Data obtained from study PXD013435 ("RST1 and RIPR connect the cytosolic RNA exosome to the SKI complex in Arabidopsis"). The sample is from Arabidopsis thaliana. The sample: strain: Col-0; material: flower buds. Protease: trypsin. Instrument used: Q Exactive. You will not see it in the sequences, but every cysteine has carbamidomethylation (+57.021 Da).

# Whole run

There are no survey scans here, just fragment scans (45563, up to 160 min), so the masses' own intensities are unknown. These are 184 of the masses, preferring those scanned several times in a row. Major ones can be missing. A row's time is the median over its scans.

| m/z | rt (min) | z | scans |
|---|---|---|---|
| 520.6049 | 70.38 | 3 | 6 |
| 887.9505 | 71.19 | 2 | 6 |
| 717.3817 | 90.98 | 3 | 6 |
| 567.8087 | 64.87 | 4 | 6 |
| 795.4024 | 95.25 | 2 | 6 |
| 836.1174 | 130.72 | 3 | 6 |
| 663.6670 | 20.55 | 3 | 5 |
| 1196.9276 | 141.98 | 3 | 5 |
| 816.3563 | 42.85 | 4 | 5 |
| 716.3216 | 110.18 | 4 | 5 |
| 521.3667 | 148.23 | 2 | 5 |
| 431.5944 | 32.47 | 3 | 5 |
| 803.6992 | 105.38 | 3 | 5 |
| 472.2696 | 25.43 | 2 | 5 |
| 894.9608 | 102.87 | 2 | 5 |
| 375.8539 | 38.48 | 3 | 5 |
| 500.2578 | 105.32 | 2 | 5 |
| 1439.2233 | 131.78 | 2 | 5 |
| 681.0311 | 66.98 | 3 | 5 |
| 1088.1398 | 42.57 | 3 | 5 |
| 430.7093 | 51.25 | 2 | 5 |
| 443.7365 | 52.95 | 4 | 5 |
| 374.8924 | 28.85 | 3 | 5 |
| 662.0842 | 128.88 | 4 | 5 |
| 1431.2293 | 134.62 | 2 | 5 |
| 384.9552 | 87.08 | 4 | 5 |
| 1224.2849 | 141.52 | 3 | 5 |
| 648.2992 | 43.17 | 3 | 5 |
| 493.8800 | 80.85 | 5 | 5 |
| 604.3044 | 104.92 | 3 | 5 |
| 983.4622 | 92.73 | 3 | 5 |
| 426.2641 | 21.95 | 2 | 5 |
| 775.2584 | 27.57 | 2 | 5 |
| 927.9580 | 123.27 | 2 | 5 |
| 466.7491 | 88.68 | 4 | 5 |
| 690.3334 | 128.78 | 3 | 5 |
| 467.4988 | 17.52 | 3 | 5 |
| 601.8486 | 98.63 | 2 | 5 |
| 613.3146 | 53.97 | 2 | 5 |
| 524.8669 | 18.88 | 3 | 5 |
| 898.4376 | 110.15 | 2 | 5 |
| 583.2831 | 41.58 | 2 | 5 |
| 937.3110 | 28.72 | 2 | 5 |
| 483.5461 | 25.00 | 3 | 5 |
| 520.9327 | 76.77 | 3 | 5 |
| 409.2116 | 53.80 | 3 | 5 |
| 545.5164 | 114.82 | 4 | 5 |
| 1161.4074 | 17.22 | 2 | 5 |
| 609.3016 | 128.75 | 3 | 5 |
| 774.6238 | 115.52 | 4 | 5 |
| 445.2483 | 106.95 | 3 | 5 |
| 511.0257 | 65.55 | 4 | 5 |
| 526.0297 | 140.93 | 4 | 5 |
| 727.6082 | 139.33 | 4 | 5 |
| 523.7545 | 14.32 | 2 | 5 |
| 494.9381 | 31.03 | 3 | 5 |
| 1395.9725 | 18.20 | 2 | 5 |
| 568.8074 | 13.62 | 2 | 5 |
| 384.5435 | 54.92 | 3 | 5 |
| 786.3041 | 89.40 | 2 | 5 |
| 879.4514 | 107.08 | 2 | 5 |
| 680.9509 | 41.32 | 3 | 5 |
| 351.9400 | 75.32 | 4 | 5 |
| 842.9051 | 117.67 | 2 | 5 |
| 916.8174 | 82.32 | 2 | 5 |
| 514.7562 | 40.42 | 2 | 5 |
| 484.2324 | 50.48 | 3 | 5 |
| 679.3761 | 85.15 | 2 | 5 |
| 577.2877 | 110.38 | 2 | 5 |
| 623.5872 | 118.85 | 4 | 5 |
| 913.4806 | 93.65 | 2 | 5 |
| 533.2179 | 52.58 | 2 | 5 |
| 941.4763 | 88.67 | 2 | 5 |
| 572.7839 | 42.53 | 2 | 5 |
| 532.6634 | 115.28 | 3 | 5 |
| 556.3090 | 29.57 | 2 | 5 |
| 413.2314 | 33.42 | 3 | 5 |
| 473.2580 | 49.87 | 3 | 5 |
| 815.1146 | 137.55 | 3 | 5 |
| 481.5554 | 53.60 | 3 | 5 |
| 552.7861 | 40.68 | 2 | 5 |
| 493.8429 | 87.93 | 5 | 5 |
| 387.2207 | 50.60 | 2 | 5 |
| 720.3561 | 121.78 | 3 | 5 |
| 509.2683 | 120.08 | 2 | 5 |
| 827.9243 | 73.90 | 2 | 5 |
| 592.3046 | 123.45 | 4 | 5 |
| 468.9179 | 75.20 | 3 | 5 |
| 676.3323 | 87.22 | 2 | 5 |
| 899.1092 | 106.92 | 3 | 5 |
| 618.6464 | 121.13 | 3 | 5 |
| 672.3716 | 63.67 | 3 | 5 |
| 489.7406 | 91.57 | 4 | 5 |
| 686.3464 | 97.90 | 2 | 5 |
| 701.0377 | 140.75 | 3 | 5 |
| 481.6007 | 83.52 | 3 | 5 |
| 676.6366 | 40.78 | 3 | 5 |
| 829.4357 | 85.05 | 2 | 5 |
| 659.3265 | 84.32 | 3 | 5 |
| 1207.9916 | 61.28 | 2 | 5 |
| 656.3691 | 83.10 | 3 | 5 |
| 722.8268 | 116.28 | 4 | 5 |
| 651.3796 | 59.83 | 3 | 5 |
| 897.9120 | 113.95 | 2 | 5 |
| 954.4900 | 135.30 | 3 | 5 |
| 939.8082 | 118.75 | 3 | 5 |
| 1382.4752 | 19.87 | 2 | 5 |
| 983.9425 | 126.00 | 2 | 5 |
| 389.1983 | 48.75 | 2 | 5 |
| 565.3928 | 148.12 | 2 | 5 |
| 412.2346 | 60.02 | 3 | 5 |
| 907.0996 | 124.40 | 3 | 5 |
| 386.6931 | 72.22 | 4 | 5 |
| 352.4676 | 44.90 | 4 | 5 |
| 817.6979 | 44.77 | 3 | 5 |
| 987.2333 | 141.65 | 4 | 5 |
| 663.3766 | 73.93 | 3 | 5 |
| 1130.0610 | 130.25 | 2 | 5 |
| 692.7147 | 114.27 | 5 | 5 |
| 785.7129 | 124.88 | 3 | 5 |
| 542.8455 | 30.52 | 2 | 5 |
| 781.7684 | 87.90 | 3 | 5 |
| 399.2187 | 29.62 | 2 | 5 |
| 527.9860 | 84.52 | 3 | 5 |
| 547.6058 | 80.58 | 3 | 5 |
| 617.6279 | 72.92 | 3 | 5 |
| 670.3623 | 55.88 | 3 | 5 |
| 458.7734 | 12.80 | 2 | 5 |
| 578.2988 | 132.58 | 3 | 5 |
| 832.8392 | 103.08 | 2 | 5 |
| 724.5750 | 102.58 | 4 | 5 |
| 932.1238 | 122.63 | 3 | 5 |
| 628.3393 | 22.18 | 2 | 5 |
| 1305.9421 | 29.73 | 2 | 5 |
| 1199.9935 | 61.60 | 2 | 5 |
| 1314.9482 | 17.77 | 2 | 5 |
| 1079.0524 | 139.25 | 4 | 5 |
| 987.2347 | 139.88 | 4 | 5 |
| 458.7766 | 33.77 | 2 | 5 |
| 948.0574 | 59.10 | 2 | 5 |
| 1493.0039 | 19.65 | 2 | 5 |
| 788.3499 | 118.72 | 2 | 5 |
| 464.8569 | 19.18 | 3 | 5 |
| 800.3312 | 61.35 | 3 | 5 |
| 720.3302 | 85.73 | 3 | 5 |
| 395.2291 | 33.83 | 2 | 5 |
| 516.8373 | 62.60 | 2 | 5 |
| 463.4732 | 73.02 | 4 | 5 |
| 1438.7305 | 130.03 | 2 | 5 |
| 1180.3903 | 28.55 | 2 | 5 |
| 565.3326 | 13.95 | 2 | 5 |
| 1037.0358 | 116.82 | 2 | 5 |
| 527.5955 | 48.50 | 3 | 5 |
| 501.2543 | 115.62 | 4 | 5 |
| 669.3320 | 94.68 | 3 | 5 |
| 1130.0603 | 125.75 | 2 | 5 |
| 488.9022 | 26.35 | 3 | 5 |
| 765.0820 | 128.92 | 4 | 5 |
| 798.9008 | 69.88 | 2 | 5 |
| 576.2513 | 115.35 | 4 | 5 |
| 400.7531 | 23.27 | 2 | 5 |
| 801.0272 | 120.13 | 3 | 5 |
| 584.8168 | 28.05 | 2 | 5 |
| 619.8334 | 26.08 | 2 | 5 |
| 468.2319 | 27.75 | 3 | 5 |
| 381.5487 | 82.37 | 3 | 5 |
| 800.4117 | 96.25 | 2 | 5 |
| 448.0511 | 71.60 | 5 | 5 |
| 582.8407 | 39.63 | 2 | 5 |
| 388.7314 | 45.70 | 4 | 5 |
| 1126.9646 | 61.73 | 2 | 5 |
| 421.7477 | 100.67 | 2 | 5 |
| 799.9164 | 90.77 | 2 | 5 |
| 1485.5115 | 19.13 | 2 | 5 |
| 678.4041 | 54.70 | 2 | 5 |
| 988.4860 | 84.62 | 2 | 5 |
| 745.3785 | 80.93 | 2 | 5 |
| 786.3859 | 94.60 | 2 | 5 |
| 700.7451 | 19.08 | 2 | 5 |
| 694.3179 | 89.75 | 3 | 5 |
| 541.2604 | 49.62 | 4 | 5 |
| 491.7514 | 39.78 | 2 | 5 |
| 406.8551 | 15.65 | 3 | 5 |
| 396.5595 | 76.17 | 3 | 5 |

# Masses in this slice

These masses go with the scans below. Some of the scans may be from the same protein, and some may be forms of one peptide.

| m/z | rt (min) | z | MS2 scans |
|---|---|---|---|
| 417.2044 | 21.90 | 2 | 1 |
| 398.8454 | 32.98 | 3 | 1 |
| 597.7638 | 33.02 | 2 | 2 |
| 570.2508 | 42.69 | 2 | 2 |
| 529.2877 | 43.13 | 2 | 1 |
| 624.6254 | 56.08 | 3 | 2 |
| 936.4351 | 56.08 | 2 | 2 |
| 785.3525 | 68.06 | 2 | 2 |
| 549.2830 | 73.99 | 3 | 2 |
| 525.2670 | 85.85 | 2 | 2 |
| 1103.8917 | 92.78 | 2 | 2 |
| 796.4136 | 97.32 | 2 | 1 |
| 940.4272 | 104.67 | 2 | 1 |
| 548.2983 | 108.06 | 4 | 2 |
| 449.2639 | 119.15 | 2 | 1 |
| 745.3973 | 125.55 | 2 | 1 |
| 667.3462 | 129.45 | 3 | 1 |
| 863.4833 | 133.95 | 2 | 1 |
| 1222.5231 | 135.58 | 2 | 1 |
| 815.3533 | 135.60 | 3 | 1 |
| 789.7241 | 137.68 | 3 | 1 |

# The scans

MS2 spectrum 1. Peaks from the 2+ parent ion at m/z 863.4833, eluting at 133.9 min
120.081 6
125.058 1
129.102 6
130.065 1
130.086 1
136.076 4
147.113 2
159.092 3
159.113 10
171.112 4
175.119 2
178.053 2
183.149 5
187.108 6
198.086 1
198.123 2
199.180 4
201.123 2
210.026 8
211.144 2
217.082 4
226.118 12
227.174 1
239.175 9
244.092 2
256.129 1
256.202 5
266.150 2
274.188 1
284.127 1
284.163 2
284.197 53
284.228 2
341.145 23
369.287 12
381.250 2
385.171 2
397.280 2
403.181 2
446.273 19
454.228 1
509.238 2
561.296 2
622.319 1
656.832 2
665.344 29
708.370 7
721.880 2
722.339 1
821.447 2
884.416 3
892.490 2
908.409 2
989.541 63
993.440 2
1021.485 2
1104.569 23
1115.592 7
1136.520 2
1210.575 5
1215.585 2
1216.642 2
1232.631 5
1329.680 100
Labelled peaks: 175.12: y1 +R | 446.27: y4 +GTI | 561.30: y5 +D | 708.37: y6 +F | 821.45: y7 +L | 892.49: y8 +A | 989.54: y9 +P | 1104.57: y10 +D | 1232.63: y11 +Q | 1329.68: y12 +P | 665.34: y12²⁺ | 721.88: y13²⁺ +I | 171.11: b2 +LG | 284.20: b3 +I | 397.28: b4 +I | 656.83: y12-NH3²⁺ | 256.20: a3 | 369.29: a4 | 183.15: int. IP-CO | 198.12: int. PQ-CO | 199.18: int. II-CO | 211.14: int. IP | 226.12: int. PQ | 227.17: int. II | 244.09: int. QD | 341.15: int. PQD | 381.25: int. GIIP | 454.23: int. IPQD | 509.24: int. PQDPA | 622.32: int. PQDPAL | 120.08: imm F
Best match: LGIIPQDPALFDGTIR, almost certain
From: ABC transporter C family member 9 (ABCC9, Q9M1C7)

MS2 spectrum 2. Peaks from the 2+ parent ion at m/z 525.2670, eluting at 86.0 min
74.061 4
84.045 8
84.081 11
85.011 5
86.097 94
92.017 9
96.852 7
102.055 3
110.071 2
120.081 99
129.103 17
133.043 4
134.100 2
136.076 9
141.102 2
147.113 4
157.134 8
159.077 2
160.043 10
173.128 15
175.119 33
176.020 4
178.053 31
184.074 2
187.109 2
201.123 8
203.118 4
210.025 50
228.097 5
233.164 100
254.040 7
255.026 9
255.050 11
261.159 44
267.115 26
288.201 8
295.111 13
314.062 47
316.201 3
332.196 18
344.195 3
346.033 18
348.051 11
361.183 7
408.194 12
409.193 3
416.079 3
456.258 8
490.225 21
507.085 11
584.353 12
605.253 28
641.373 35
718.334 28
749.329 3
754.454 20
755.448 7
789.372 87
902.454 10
Labelled peaks: 175.12: y1 +R | 361.18: y3 +AD | 490.23: y4 +E | 605.25: y5 +D | 718.33: y6 +L | 789.37: y7 +A | 902.45: y8 +L | 261.16: b2 +FL | 332.20: b3 +A | 233.16: a2 | 84.05: imm E-H2O | 86.10: imm L/I | 102.06: imm E | 120.08: imm F
Best match: FLALDEADR, almost certain
From: DEAD-box ATP-dependent RNA helicase 37 (RH37, Q84W89) (or a close relative)

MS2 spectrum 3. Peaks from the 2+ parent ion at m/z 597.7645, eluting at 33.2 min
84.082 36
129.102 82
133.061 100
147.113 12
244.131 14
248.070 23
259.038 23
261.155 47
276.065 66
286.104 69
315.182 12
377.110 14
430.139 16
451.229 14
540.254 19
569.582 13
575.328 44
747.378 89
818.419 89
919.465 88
Labelled peaks: 147.11: y1 +K | 261.16: y2 +N | 575.33: y4 +WK | 747.38: y6 +GD | 818.42: y7 +A | 919.47: y8 +T | 540.25: y9²⁺ +C | 276.07: b2 +DC | 377.11: b3 +T | 129.10: y1-H2O | 244.13: y2-NH3 | 451.23: y8-H2O²⁺ | 430.14: b4-H2O | 248.07: a2 | 315.18: int. WK | 84.08: imm K-NH3
Best match: DCTAGDWKNK, almost certain
From: Serine/arginine-rich splicing factor RS2Z32 (RS2Z32, Q9FYB7) (or a close relative)

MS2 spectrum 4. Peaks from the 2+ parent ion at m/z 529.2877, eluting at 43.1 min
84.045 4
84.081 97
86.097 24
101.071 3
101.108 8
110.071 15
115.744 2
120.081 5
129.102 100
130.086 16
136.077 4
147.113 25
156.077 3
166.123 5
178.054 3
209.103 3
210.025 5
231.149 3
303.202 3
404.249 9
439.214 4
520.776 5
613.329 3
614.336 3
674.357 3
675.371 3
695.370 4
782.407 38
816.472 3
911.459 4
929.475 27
Labelled peaks: 147.11: y1 +K | 303.20: y3 +GV | 404.25: y4 +T | 695.37: y6 +YQ | 782.41: y7 +S | 929.48: y8 +F | 911.46: b8 | 129.10: y1-H2O | 130.09: y1-NH3 | 101.11: a1 | 520.78: prec-NH3²⁺ | 84.05: imm Q-NH3 | 84.08: imm K-NH3 | 101.07: imm Q | 120.08: imm F | 136.08: imm Y
Best match: KFSYQTGVK, almost certain
From: DEAD-box ATP-dependent RNA helicase 37 (RH37, Q84W89) (or a close relative)

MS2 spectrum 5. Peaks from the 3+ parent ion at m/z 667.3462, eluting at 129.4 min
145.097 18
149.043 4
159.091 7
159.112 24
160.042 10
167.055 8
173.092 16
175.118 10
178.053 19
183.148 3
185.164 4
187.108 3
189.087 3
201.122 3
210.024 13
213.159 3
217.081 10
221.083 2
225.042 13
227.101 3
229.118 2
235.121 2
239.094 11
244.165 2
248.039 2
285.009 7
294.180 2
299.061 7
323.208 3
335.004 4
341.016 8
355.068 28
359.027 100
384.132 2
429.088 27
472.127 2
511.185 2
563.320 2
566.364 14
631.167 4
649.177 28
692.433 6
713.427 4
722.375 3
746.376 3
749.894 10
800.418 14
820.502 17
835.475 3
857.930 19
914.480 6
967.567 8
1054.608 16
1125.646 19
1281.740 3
Labelled peaks: 175.12: y1 +R | 692.43: y5 | 820.50: y7 +GA | 967.57: y8 +F | 1054.61: y9 +S | 1125.65: y10 +A | 563.32: y10²⁺ | 1281.74: y12 +GV | 749.89: y14²⁺ +GC | 800.42: y15²⁺ +T | 857.93: y16²⁺ +D | 914.48: y17²⁺ +I | 173.09: b2 +TA | 145.10: a2
Best match: TAIDTGCGVASFGAYLLKR, almost certain
From: Probable methyltransferase PMT18 (At1g33170, Q9C884) (or a close relative)

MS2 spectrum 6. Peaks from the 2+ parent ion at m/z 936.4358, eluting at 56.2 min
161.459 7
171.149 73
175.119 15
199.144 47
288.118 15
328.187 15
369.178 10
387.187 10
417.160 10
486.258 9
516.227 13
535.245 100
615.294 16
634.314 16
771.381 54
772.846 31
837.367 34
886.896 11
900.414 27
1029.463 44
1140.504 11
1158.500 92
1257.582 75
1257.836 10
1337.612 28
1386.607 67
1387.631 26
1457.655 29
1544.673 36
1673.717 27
Labelled peaks: 175.12: y1 +R | 535.25: y5 | 634.31: y6 +V | 771.38: y7 +H | 900.41: y8 +E | 1029.46: y9 +E | 1158.50: y10 +E | 1257.58: y11 +V | 1386.61: y12 +E | 1457.66: y13 +A | 1544.67: y14 +S | 772.85: y14²⁺ | 1673.72: y15 +E | 837.37: y15²⁺ | 886.90: y16²⁺ +V | 199.14: b2 +VV | 328.19: b3 +E | 486.26: b5 +SA | 615.29: b6 +E | 1337.61: b12 | 1140.50: y10-H2O | 171.15: a2 | 288.12: int. ESA | 387.19: int. VESA | 417.16: int. ESAE
Best match: VVESAEVEEEHVGSSER, almost certain
From: Presenilin-like protein At2g29900 (At2g29900, Q9SIK7)

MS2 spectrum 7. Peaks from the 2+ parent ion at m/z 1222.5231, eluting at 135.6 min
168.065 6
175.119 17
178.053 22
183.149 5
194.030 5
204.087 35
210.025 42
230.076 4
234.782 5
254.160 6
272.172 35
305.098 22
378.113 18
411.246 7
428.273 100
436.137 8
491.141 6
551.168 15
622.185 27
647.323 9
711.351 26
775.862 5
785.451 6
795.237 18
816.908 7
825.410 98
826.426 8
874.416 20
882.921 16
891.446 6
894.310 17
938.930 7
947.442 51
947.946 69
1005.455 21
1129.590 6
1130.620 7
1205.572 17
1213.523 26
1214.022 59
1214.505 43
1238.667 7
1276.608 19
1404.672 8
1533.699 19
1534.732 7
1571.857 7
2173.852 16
Labelled peaks: 175.12: y1 +R | 272.17: y2 +P | 428.27: y3 +R | 891.45: y7 | 647.32: y11²⁺ | 711.35: y12²⁺ +Q | 825.41: y14²⁺ +VE | 882.92: y15²⁺ +D | 947.44: y16²⁺ +E | 305.10: b2 +[+42.0106]-MM | 436.14: b3 +M | 551.17: b4 +D | 795.24: b6 +ED | 894.31: b7 +V | 254.16: y2-H2O | 411.25: y3-NH3 | 874.42: y7-NH3 | 1005.46: y8-NH3 | 1205.57: y10-NH3 | 1276.61: y11-NH3 | 1404.67: y12-NH3 | 1533.70: y13-NH3 | 938.93: y16-NH3²⁺ | 1213.52: prec-H2O²⁺ | 1214.02: prec-NH3²⁺ | 230.08: int. ND | 378.11: int. MMD | 491.14: int. MDED | 947.95: y16²⁺ 13C
Best match: [+42.0106]-MMMDEDVEQASLMSFNDRPR, almost certain
From: Pyrophosphate-energized membrane proton pump 2 (AVPL1, Q56ZN6)

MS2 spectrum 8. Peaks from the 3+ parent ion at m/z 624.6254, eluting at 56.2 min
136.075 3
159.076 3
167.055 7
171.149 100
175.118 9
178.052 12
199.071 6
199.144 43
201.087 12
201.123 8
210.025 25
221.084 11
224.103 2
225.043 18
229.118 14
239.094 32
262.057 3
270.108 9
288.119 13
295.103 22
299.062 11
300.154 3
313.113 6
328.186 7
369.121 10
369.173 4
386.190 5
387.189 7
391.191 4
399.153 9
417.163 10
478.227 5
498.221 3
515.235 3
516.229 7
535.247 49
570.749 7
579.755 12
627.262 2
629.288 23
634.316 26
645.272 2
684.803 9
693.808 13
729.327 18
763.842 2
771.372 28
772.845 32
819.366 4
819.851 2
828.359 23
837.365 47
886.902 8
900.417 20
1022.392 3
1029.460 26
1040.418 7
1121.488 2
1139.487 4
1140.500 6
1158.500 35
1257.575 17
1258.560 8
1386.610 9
The same neutral mass as scan 6, at another charge and at about the same time. Recurring here: scan 6's y8, y9, y10, y11, y12, y14²⁺, y15²⁺ and y16²⁺.
Labelled peaks: 175.12: y1 +R | 391.19: y3 +SE | 478.23: y4 +S | 535.25: y5 +G | 634.32: y6 +V | 771.37: y7 +H | 386.19: y7²⁺ | 900.42: y8 +E | 1029.46: y9 +E | 515.24: y9²⁺ | 1158.50: y10 +E | 579.76: y10²⁺ | 1257.58: y11 +V | 629.29: y11²⁺ | 1386.61: y12 +E | 693.81: y12²⁺ | 729.33: y13²⁺ +A | 772.85: y14²⁺ +S | 837.37: y15²⁺ +E | 886.90: y16²⁺ +V | 199.14: b2 +VV | 328.19: b3 +E | 1140.50: y10-H2O | 570.75: y10-H2O²⁺ | 684.80: y12-H2O²⁺ | 763.84: y14-H2O²⁺ | 828.36: y15-H2O²⁺ | 171.15: a2 | 159.08: int. SA | 201.09: int. AE | 201.12: int. VE-CO | 229.12: int. VE | 270.11: int. ESA-H2O | 288.12: int. ESA | 300.15: int. AEV | 387.19: int. VESA | 417.16: int. ESAE
Best match: VVESAEVEEEHVGSSER, almost certain
From: Presenilin-like protein At2g29900 (At2g29900, Q9SIK7)

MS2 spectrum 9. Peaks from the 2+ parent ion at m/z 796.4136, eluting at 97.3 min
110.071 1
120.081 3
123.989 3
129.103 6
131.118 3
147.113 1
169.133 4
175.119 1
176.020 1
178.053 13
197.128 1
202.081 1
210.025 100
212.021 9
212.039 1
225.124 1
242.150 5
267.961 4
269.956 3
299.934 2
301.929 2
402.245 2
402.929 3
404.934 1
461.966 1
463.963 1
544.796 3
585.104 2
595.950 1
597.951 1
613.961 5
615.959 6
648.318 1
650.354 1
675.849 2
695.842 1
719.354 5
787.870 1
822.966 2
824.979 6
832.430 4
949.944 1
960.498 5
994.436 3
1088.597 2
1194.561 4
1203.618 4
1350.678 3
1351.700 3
Labelled peaks: 175.12: y1 +R | 402.25: y3 +NI | 648.32: y5 +MD | 719.35: y6 +A | 832.43: y7 +L | 960.50: y8 +Q | 1088.60: y9 +K | 544.80: y9²⁺ | 1203.62: y10 +D | 1350.68: y11 +F | 675.85: y11²⁺ | 242.15: b2 +LQ | 225.12: b2-NH3 | 120.08: imm F
Best match: LQFDKQLAMDNIR, almost certain
From: Phragmoplastin DRP1A (DRP1A, P42697)

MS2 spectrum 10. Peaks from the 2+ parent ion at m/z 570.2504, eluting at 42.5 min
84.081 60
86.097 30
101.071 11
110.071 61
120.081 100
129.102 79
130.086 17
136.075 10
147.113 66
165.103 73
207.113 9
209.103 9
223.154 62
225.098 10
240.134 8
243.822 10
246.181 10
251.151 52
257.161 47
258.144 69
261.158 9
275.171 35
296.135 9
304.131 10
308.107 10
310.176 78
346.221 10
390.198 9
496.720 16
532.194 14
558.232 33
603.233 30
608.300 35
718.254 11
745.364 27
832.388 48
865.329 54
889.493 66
Labelled peaks: 147.11: y1 +K | 275.17: y2 +Q | 390.20: y3 +D | 608.30: y5 +AF | 745.36: y6 +H | 832.39: y7 +S | 496.72: y8²⁺ +C | 308.11: b2 +FC | 532.19: b4 +SH | 603.23: b5 +A | 865.33: b7 +FD | 129.10: y1-H2O | 130.09: y1-NH3 | 257.16: y2-H2O | 258.14: y2-NH3 | 209.10: int. HA | 225.10: int. SH | 296.14: int. SHA | 84.08: imm K-NH3 | 101.07: imm Q | 110.07: imm H | 120.08: imm F
Best match: FCSHAFDQK, almost certain
From: ABC transporter C family member 9 (ABCC9, Q9M1C7)

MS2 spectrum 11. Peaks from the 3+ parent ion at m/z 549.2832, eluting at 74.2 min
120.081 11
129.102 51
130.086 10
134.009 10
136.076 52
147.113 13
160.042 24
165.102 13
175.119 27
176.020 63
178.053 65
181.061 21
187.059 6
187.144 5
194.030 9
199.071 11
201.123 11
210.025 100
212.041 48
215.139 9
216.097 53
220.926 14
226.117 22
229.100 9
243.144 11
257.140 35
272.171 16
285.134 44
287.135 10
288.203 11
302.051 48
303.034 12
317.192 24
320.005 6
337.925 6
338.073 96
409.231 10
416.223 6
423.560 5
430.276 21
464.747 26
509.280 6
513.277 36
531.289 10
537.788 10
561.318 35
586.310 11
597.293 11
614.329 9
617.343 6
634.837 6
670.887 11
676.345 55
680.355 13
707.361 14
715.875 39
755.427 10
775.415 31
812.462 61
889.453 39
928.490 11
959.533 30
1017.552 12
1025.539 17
Labelled peaks: 175.12: y1 +R | 317.19: y3 +AA | 430.28: y4 +I | 561.32: y5 +M | 676.35: y6 +D | 775.42: y7 +V | 889.45: y8 +N | 1017.55: y9 +K | 509.28: y9²⁺ | 680.36: y12²⁺ +DIN | 715.88: y13²⁺ +A | 216.10: b2 +SQ | 287.14: b3 +A | 614.33: y11-NH3²⁺ | 707.36: y13-NH3²⁺ | 199.07: b2-NH3
Best match: SQADINKNVDMIAAR, almost certain
From: Phragmoplastin DRP1A (DRP1A, P42697)

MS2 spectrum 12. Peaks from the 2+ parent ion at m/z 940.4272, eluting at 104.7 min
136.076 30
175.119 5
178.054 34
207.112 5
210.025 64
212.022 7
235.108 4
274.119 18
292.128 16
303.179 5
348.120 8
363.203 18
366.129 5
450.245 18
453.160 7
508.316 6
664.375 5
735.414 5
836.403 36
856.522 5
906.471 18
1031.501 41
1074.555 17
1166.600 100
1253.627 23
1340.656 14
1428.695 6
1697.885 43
Labelled peaks: 175.12: y1 +R | 303.18: y2 +Q | 450.25: y3 +F | 664.38: y5 +TL | 735.41: y6 +A | 906.47: y8 +GN | 1166.60: y10 +PY | 1253.63: y11 +S | 1340.66: y12 +S | 366.13: b3 +DSY | 453.16: b4 +S | 348.12: b3-H2O | 136.08: imm Y
Best match: DSYSSSSPYGNATLFQR, almost certain
From: ABC transporter C family member 9 (ABCC9, Q9M1C7)

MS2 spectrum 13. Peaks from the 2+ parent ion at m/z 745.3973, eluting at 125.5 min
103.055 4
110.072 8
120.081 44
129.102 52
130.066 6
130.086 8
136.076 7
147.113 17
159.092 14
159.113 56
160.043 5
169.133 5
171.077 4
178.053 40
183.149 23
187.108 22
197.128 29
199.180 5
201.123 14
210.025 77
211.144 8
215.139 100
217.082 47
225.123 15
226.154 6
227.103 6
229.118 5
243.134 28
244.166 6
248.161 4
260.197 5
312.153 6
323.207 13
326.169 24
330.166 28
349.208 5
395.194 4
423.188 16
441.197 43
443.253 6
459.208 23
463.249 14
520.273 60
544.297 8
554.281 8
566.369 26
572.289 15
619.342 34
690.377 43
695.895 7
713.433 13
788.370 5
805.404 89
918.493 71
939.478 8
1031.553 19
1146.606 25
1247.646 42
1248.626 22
Labelled peaks: 147.11: y1 +K | 248.16: y2 +T | 349.21: y3 +T | 463.25: y4 +N | 520.27: y5 +G | 619.34: y6 +V | 690.38: y7 +A | 805.40: y8 +D | 918.49: y9 +L | 1146.61: y11 +DL | 1247.65: y12 +T | 243.13: b2 +EI | 459.21: b4 +TD | 572.29: b5 +L | 129.10: y1-H2O | 130.09: y1-NH3 | 788.37: y8-NH3 | 225.12: b2-H2O | 326.17: b3-H2O | 441.20: b4-H2O | 554.28: b5-H2O | 215.14: a2 | 544.30: a5 | 201.12: int. DL-CO | 217.08: int. TD | 229.12: int. DL | 312.15: int. ITD-H2O | 330.17: int. ITD | 443.25: int. ITDL
Best match: EITDLLDAVGNTTK, highly likely
From: Pyrophosphate-energized membrane proton pump 2 (AVPL1, Q56ZN6)

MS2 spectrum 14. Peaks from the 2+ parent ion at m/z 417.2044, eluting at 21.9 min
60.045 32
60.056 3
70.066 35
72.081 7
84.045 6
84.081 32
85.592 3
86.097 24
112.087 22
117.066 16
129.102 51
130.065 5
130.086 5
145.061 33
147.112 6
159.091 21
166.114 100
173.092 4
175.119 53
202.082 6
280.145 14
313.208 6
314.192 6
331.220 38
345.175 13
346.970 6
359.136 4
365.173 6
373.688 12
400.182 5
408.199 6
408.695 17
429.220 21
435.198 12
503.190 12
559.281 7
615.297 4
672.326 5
Labelled peaks: 175.12: y1 +R | 331.22: y2 +R | 345.18: y5²⁺ +GWD | 373.69: y6²⁺ +G | 145.06: b2 +SG | 202.08: b3 +G | 503.19: b5 +WD | 313.21: y2-H2O | 314.19: y2-NH3 | 429.22: y3-NH3 | 615.30: y4-NH3 | 672.33: y5-NH3 | 365.17: y6-NH3²⁺ | 60.05: a1 | 117.07: a2 | 408.20: prec-H2O²⁺ | 408.70: prec-NH3²⁺ | 359.14: int. GWD | 112.09: imm R-NH3 | 159.09: imm W
Best match: SGGWDRR, highly likely
From: DEAD-box ATP-dependent RNA helicase 37 (RH37, Q84W89) (or a close relative)

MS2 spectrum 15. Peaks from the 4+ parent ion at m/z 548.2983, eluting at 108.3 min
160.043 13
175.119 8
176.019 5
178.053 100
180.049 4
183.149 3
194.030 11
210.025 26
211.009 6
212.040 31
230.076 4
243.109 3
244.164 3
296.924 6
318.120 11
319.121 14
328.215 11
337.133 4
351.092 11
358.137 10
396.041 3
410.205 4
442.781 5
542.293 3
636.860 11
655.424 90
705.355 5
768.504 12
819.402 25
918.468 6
Labelled peaks: 175.12: y1 +R | 655.42: y6 | 328.22: y6²⁺ | 768.50: y7 +L | 636.86: y11²⁺ | 542.29: b6 | 705.36: b7 +Y | 819.40: b8 +N | 410.21: b8²⁺ | 918.47: b9 +V | 358.14: int. DNQ
Best match: AGGEKVYNVFDNQLPAALKR, highly likely
From: Phragmoplastin DRP1A (DRP1A, P42697)

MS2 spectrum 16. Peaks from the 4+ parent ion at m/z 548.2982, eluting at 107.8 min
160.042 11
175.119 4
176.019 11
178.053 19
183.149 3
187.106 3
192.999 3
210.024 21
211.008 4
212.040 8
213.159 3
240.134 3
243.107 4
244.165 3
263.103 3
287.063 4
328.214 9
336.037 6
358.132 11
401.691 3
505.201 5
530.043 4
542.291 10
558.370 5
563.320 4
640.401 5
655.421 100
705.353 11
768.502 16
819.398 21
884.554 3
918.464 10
The same precursor as scan 15 and at about the same time. Shared peaks include that scan's b6, b7, b8, b9, y1, y6, y6²⁺ and y7.
Labelled peaks: 175.12: y1 +R | 558.37: y5 | 655.42: y6 +P | 328.21: y6²⁺ | 768.50: y7 +L | 563.32: y10²⁺ +DNQ | 542.29: b6 | 705.35: b7 +Y | 819.40: b8 +N | 918.46: b9 +V | 401.69: b8-NH3²⁺ | 240.13: int. PAA | 243.11: int. NQ | 263.10: int. FD | 358.13: int. DNQ | 505.20: int. FDNQ
Best match: AGGEKVYNVFDNQLPAALKR, highly likely
From: Phragmoplastin DRP1A (DRP1A, P42697)

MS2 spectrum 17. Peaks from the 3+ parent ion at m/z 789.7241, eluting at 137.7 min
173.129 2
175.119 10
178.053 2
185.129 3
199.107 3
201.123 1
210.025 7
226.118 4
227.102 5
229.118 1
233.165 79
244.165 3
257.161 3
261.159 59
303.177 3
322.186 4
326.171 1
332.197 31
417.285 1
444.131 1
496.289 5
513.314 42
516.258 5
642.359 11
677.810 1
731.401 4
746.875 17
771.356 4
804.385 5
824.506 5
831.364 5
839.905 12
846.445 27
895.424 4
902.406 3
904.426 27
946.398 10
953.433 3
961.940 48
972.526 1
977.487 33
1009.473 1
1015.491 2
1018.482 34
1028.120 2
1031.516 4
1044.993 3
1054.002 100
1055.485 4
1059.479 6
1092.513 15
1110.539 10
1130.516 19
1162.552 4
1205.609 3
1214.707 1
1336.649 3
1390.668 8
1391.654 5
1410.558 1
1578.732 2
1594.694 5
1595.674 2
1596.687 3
Against scan 2, this peptide measures about 1317.63 Da heavier. Recurring here: that scan's b2, b3 and y1.
Labelled peaks: 175.12: y1 +R | 513.31: y4 +PQI | 257.16: y4²⁺ | 642.36: y5 +E | 846.45: y7 +GF | 977.49: y8 +M | 1092.51: y9 +D | 1205.61: y10 +L | 1336.65: y11 +M | 746.88: y12²⁺ +R | 804.39: y13²⁺ +D | 839.91: y14²⁺ +A | 904.43: y15²⁺ +E | 961.94: y16²⁺ +D | 1018.48: y17²⁺ +L | 1054.00: y18²⁺ +A | 1110.54: y19²⁺ +L | 261.16: b2 +FL | 332.20: b3 +A | 1031.52: b9 | 516.26: b9²⁺ | 1162.55: b10 +M | 1390.67: b12 +LD | 1578.73: b14 +MG | 496.29: y4-NH3 | 895.42: y15-H2O²⁺ | 953.43: y16-NH3²⁺ | 1009.47: y17-H2O²⁺ | 1044.99: y18-H2O²⁺ | 233.17: a2 | 185.13: int. LA | 199.11: int. EP-CO | 201.12: int. LD-CO | 226.12: int. PQ | 227.10: int. EP | 229.12: int. LD
Best match: FLALDEADRMLDMGFEPQIR, almost certain
From: DEAD-box ATP-dependent RNA helicase 37 (RH37, Q84W89) (or a close relative)

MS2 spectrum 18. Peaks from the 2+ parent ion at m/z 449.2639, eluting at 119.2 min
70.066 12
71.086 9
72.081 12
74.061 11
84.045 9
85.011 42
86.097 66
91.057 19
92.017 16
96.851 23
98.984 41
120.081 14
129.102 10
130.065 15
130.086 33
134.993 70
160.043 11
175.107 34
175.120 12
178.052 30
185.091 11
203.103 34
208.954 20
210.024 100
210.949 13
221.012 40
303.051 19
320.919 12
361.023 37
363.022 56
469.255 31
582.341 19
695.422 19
Labelled peaks: 175.12: y1 +R | 469.26: y3 +FF | 582.34: y4 +L | 695.42: y5 +L | 203.10: b2 +TT | 185.09: b2-H2O | 74.06: a1 | 175.11: a2 | 86.10: imm L/I | 120.08: imm F
Best match: TTLLFFR, almost certain
From: hypothetical protein (AT9943_LOCUS19346, A0A7G2FF47)

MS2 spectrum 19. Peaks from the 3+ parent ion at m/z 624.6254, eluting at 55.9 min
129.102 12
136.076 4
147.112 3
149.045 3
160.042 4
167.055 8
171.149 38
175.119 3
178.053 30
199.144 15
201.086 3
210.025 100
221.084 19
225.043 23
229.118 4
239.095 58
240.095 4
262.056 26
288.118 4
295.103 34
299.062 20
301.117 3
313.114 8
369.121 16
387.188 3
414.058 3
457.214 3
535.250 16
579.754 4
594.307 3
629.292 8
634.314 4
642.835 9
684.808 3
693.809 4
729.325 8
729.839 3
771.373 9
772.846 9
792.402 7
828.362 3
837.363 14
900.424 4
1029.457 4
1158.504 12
The same precursor as scan 8 and at about the same time. Recurring here: that scan's y9, y10, y10²⁺, y11²⁺, y12²⁺, y13²⁺, y14²⁺ and y15²⁺.
Labelled peaks: 175.12: y1 +R | 535.25: y5 | 634.31: y6 +V | 771.37: y7 +H | 900.42: y8 +E | 1029.46: y9 +E | 1158.50: y10 +E | 579.75: y10²⁺ | 629.29: y11²⁺ +V | 693.81: y12²⁺ +E | 729.33: y13²⁺ +A | 772.85: y14²⁺ +S | 837.36: y15²⁺ +E | 199.14: b2 +VV | 684.81: y12-H2O²⁺ | 828.36: y15-H2O²⁺ | 171.15: a2 | 288.12: int. ESA | 387.19: int. VESA
Best match: VVESAEVEEEHVGSSER, almost certain
From: Presenilin-like protein At2g29900 (At2g29900, Q9SIK7)

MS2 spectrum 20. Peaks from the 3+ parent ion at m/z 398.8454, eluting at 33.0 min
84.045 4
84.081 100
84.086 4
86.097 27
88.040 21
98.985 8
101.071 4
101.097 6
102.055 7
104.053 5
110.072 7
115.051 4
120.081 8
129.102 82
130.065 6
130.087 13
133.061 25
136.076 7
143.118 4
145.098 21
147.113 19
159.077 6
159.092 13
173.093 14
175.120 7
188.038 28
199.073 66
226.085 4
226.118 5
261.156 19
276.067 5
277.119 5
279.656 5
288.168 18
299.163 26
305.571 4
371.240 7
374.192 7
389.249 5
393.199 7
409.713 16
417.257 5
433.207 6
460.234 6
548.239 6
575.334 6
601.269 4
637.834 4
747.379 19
The same neutral mass as scan 3, in a different charge state and at about the same time. Shared peaks include scan 3's b2, y1, y2, y4 and y6.
Labelled peaks: 147.11: y1 +K | 261.16: y2 +N | 389.25: y3 +K | 575.33: y4 +W | 288.17: y4²⁺ | 747.38: y6 +GD | 374.19: y6²⁺ | 409.71: y7²⁺ +A | 460.23: y8²⁺ +T | 276.07: b2 +DC | 129.10: y1-H2O | 130.09: y1-NH3 | 371.24: y3-H2O | 279.66: y4-NH3²⁺ | 88.04: a1 | 84.08: imm K-NH3 | 159.09: imm W
Best match: DCTAGDWKNK, almost certain
From: Serine/arginine-rich splicing factor RS2Z32 (RS2Z32, Q9FYB7) (or a close relative)

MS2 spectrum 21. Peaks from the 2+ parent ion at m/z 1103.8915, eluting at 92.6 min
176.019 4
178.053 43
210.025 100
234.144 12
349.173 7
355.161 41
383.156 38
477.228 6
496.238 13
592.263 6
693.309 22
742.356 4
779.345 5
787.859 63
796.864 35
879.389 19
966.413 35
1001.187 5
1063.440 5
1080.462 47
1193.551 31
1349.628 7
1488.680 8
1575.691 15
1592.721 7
Labelled peaks: none made
Best match: not identified

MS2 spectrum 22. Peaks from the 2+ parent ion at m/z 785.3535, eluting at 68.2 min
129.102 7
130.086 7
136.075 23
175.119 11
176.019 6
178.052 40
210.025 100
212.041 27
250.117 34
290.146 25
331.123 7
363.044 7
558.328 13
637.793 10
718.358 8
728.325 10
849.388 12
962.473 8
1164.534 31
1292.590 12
Labelled peaks: 175.12: y1 +R | 290.15: y2 +D | 849.39: y7 | 962.47: y8 +I | 1164.53: y10 +SD | 1292.59: y11 +Q | 728.33: y12²⁺ +Y | 637.79: y11-H2O²⁺ | 250.12: a2 | 331.12: int. QSD | 136.08: imm Y
Best match: NYQSDIMNAKDDR, almost certain
From: ABC transporter C family member 9 (ABCC9, Q9M1C7) (or a close relative)

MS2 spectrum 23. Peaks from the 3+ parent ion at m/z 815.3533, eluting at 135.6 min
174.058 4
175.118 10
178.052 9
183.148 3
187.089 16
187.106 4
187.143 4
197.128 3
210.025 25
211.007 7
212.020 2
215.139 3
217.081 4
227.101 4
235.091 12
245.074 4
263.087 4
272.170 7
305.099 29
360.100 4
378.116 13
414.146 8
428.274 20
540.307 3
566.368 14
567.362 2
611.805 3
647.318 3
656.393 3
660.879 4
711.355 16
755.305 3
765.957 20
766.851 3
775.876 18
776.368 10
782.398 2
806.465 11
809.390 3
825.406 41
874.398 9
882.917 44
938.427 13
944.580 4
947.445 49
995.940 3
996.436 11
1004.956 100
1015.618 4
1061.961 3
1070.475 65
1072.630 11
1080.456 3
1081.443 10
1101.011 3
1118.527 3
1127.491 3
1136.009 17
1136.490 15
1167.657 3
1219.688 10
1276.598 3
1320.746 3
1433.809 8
The same neutral mass as scan 7, at another charge and at about the same time. Recurring here: scan 7's y1, y2, y3, y11²⁺, y12²⁺, y14²⁺, y15²⁺ and y16²⁺.
Labelled peaks: 175.12: y1 +R | 272.17: y2 +P | 428.27: y3 +R | 611.81: y10²⁺ | 647.32: y11²⁺ +A | 711.36: y12²⁺ +Q | 775.88: y13²⁺ +E | 825.41: y14²⁺ +V | 882.92: y15²⁺ +D | 947.45: y16²⁺ +E | 1004.96: y17²⁺ +D | 1070.48: y18²⁺ +M | 1136.01: y19²⁺ +M | 174.06: b1 +[+42.0106]-M | 305.10: b2 +M | 1118.53: y9-NH3 | 1276.60: y11-NH3 | 874.40: y15-NH3²⁺ | 938.43: y16-H2O²⁺ | 995.94: y17-H2O²⁺ | 996.44: y17-NH3²⁺ | 1061.96: y18-NH3²⁺ | 1127.49: y19-NH3²⁺ | 235.09: int. MM-CO | 263.09: int. MM | 378.12: int. MMD
Best match: [+42.0106]-MMMDEDVEQASLMSFNDRPR, almost certain
From: Pyrophosphate-energized membrane proton pump 2 (AVPL1, Q56ZN6)

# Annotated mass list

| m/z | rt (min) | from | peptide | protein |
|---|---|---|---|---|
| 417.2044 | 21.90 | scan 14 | SGGWDRR | RH37 (or a close relative) |
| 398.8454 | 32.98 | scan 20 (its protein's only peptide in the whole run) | DCTAGDWKNK | RS2Z32 (or a close relative) (rests on one peptide) |
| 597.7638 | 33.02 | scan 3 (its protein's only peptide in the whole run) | DCTAGDWKNK | RS2Z32 (or a close relative) (rests on one peptide) |
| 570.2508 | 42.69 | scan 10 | FCSHAFDQK | ABCC9 |
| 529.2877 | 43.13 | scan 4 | KFSYQTGVK | RH37 (or a close relative) |
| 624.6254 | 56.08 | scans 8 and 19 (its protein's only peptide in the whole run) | VVESAEVEEEHVGSSER | At2g29900 (rests on one peptide) |
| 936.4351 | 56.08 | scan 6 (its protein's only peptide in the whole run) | VVESAEVEEEHVGSSER | At2g29900 (rests on one peptide) |
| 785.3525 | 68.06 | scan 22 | NYQSDIMNAKDDR | ABCC9 (or a close relative) |
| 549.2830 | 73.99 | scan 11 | SQADINKNVDMIAAR | DRP1A |
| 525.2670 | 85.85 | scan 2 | FLALDEADR | RH37 (or a close relative) |
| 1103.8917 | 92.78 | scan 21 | unknown | - |
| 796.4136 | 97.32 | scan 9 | LQFDKQLAMDNIR | DRP1A |
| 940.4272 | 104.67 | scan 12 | DSYSSSSPYGNATLFQR | ABCC9 |
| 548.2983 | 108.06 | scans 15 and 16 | AGGEKVYNVFDNQLPAALKR | DRP1A |
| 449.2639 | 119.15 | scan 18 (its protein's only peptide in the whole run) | TTLLFFR | hypothetical protein (A0A7G2FF47) (rests on one peptide) |
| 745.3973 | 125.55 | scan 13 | EITDLLDAVGNTTK | AVPL1 |
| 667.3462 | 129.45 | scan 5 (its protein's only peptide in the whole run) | TAIDTGCGVASFGAYLLKR | At1g33170 (or a close relative) (rests on one peptide) |
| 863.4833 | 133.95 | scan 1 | LGIIPQDPALFDGTIR | ABCC9 |
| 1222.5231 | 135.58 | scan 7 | [+42.0106]-MMMDEDVEQASLMSFNDRPR | AVPL1 |
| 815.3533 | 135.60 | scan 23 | [+42.0106]-MMMDEDVEQASLMSFNDRPR | AVPL1 |
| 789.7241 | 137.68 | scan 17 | FLALDEADRMLDMGFEPQIR | RH37 (or a close relative) |

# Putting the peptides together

- Scans 1, 10, 12 and 22: 4 peptides of ABC transporter C family member 9 (ABCC9, Q9M1C7). These scans cover residues 229-245, 279-287, 479-491 and 1332-1347 of its 1506 residues. 1 of the peptides could also come from a close relative.
- Scans 2, 4, 14 and 17: 4 peptides of DEAD-box ATP-dependent RNA helicase 37 (RH37, Q84W89). These scans cover residues 105-111, 259-267 and 314-333 of its 633 residues. Each could also come from a close relative.
- Scans 7, 13 and 23: 2 peptides of Pyrophosphate-energized membrane proton pump 2 (AVPL1, Q56ZN6). These scans cover residues 1-20 and 558-571 of its 802 residues.
- Scans 9, 11, 15 and 16: 3 peptides of Phragmoplastin DRP1A (DRP1A, P42697). These scans cover residues 244-258 and 355-387 of its 610 residues.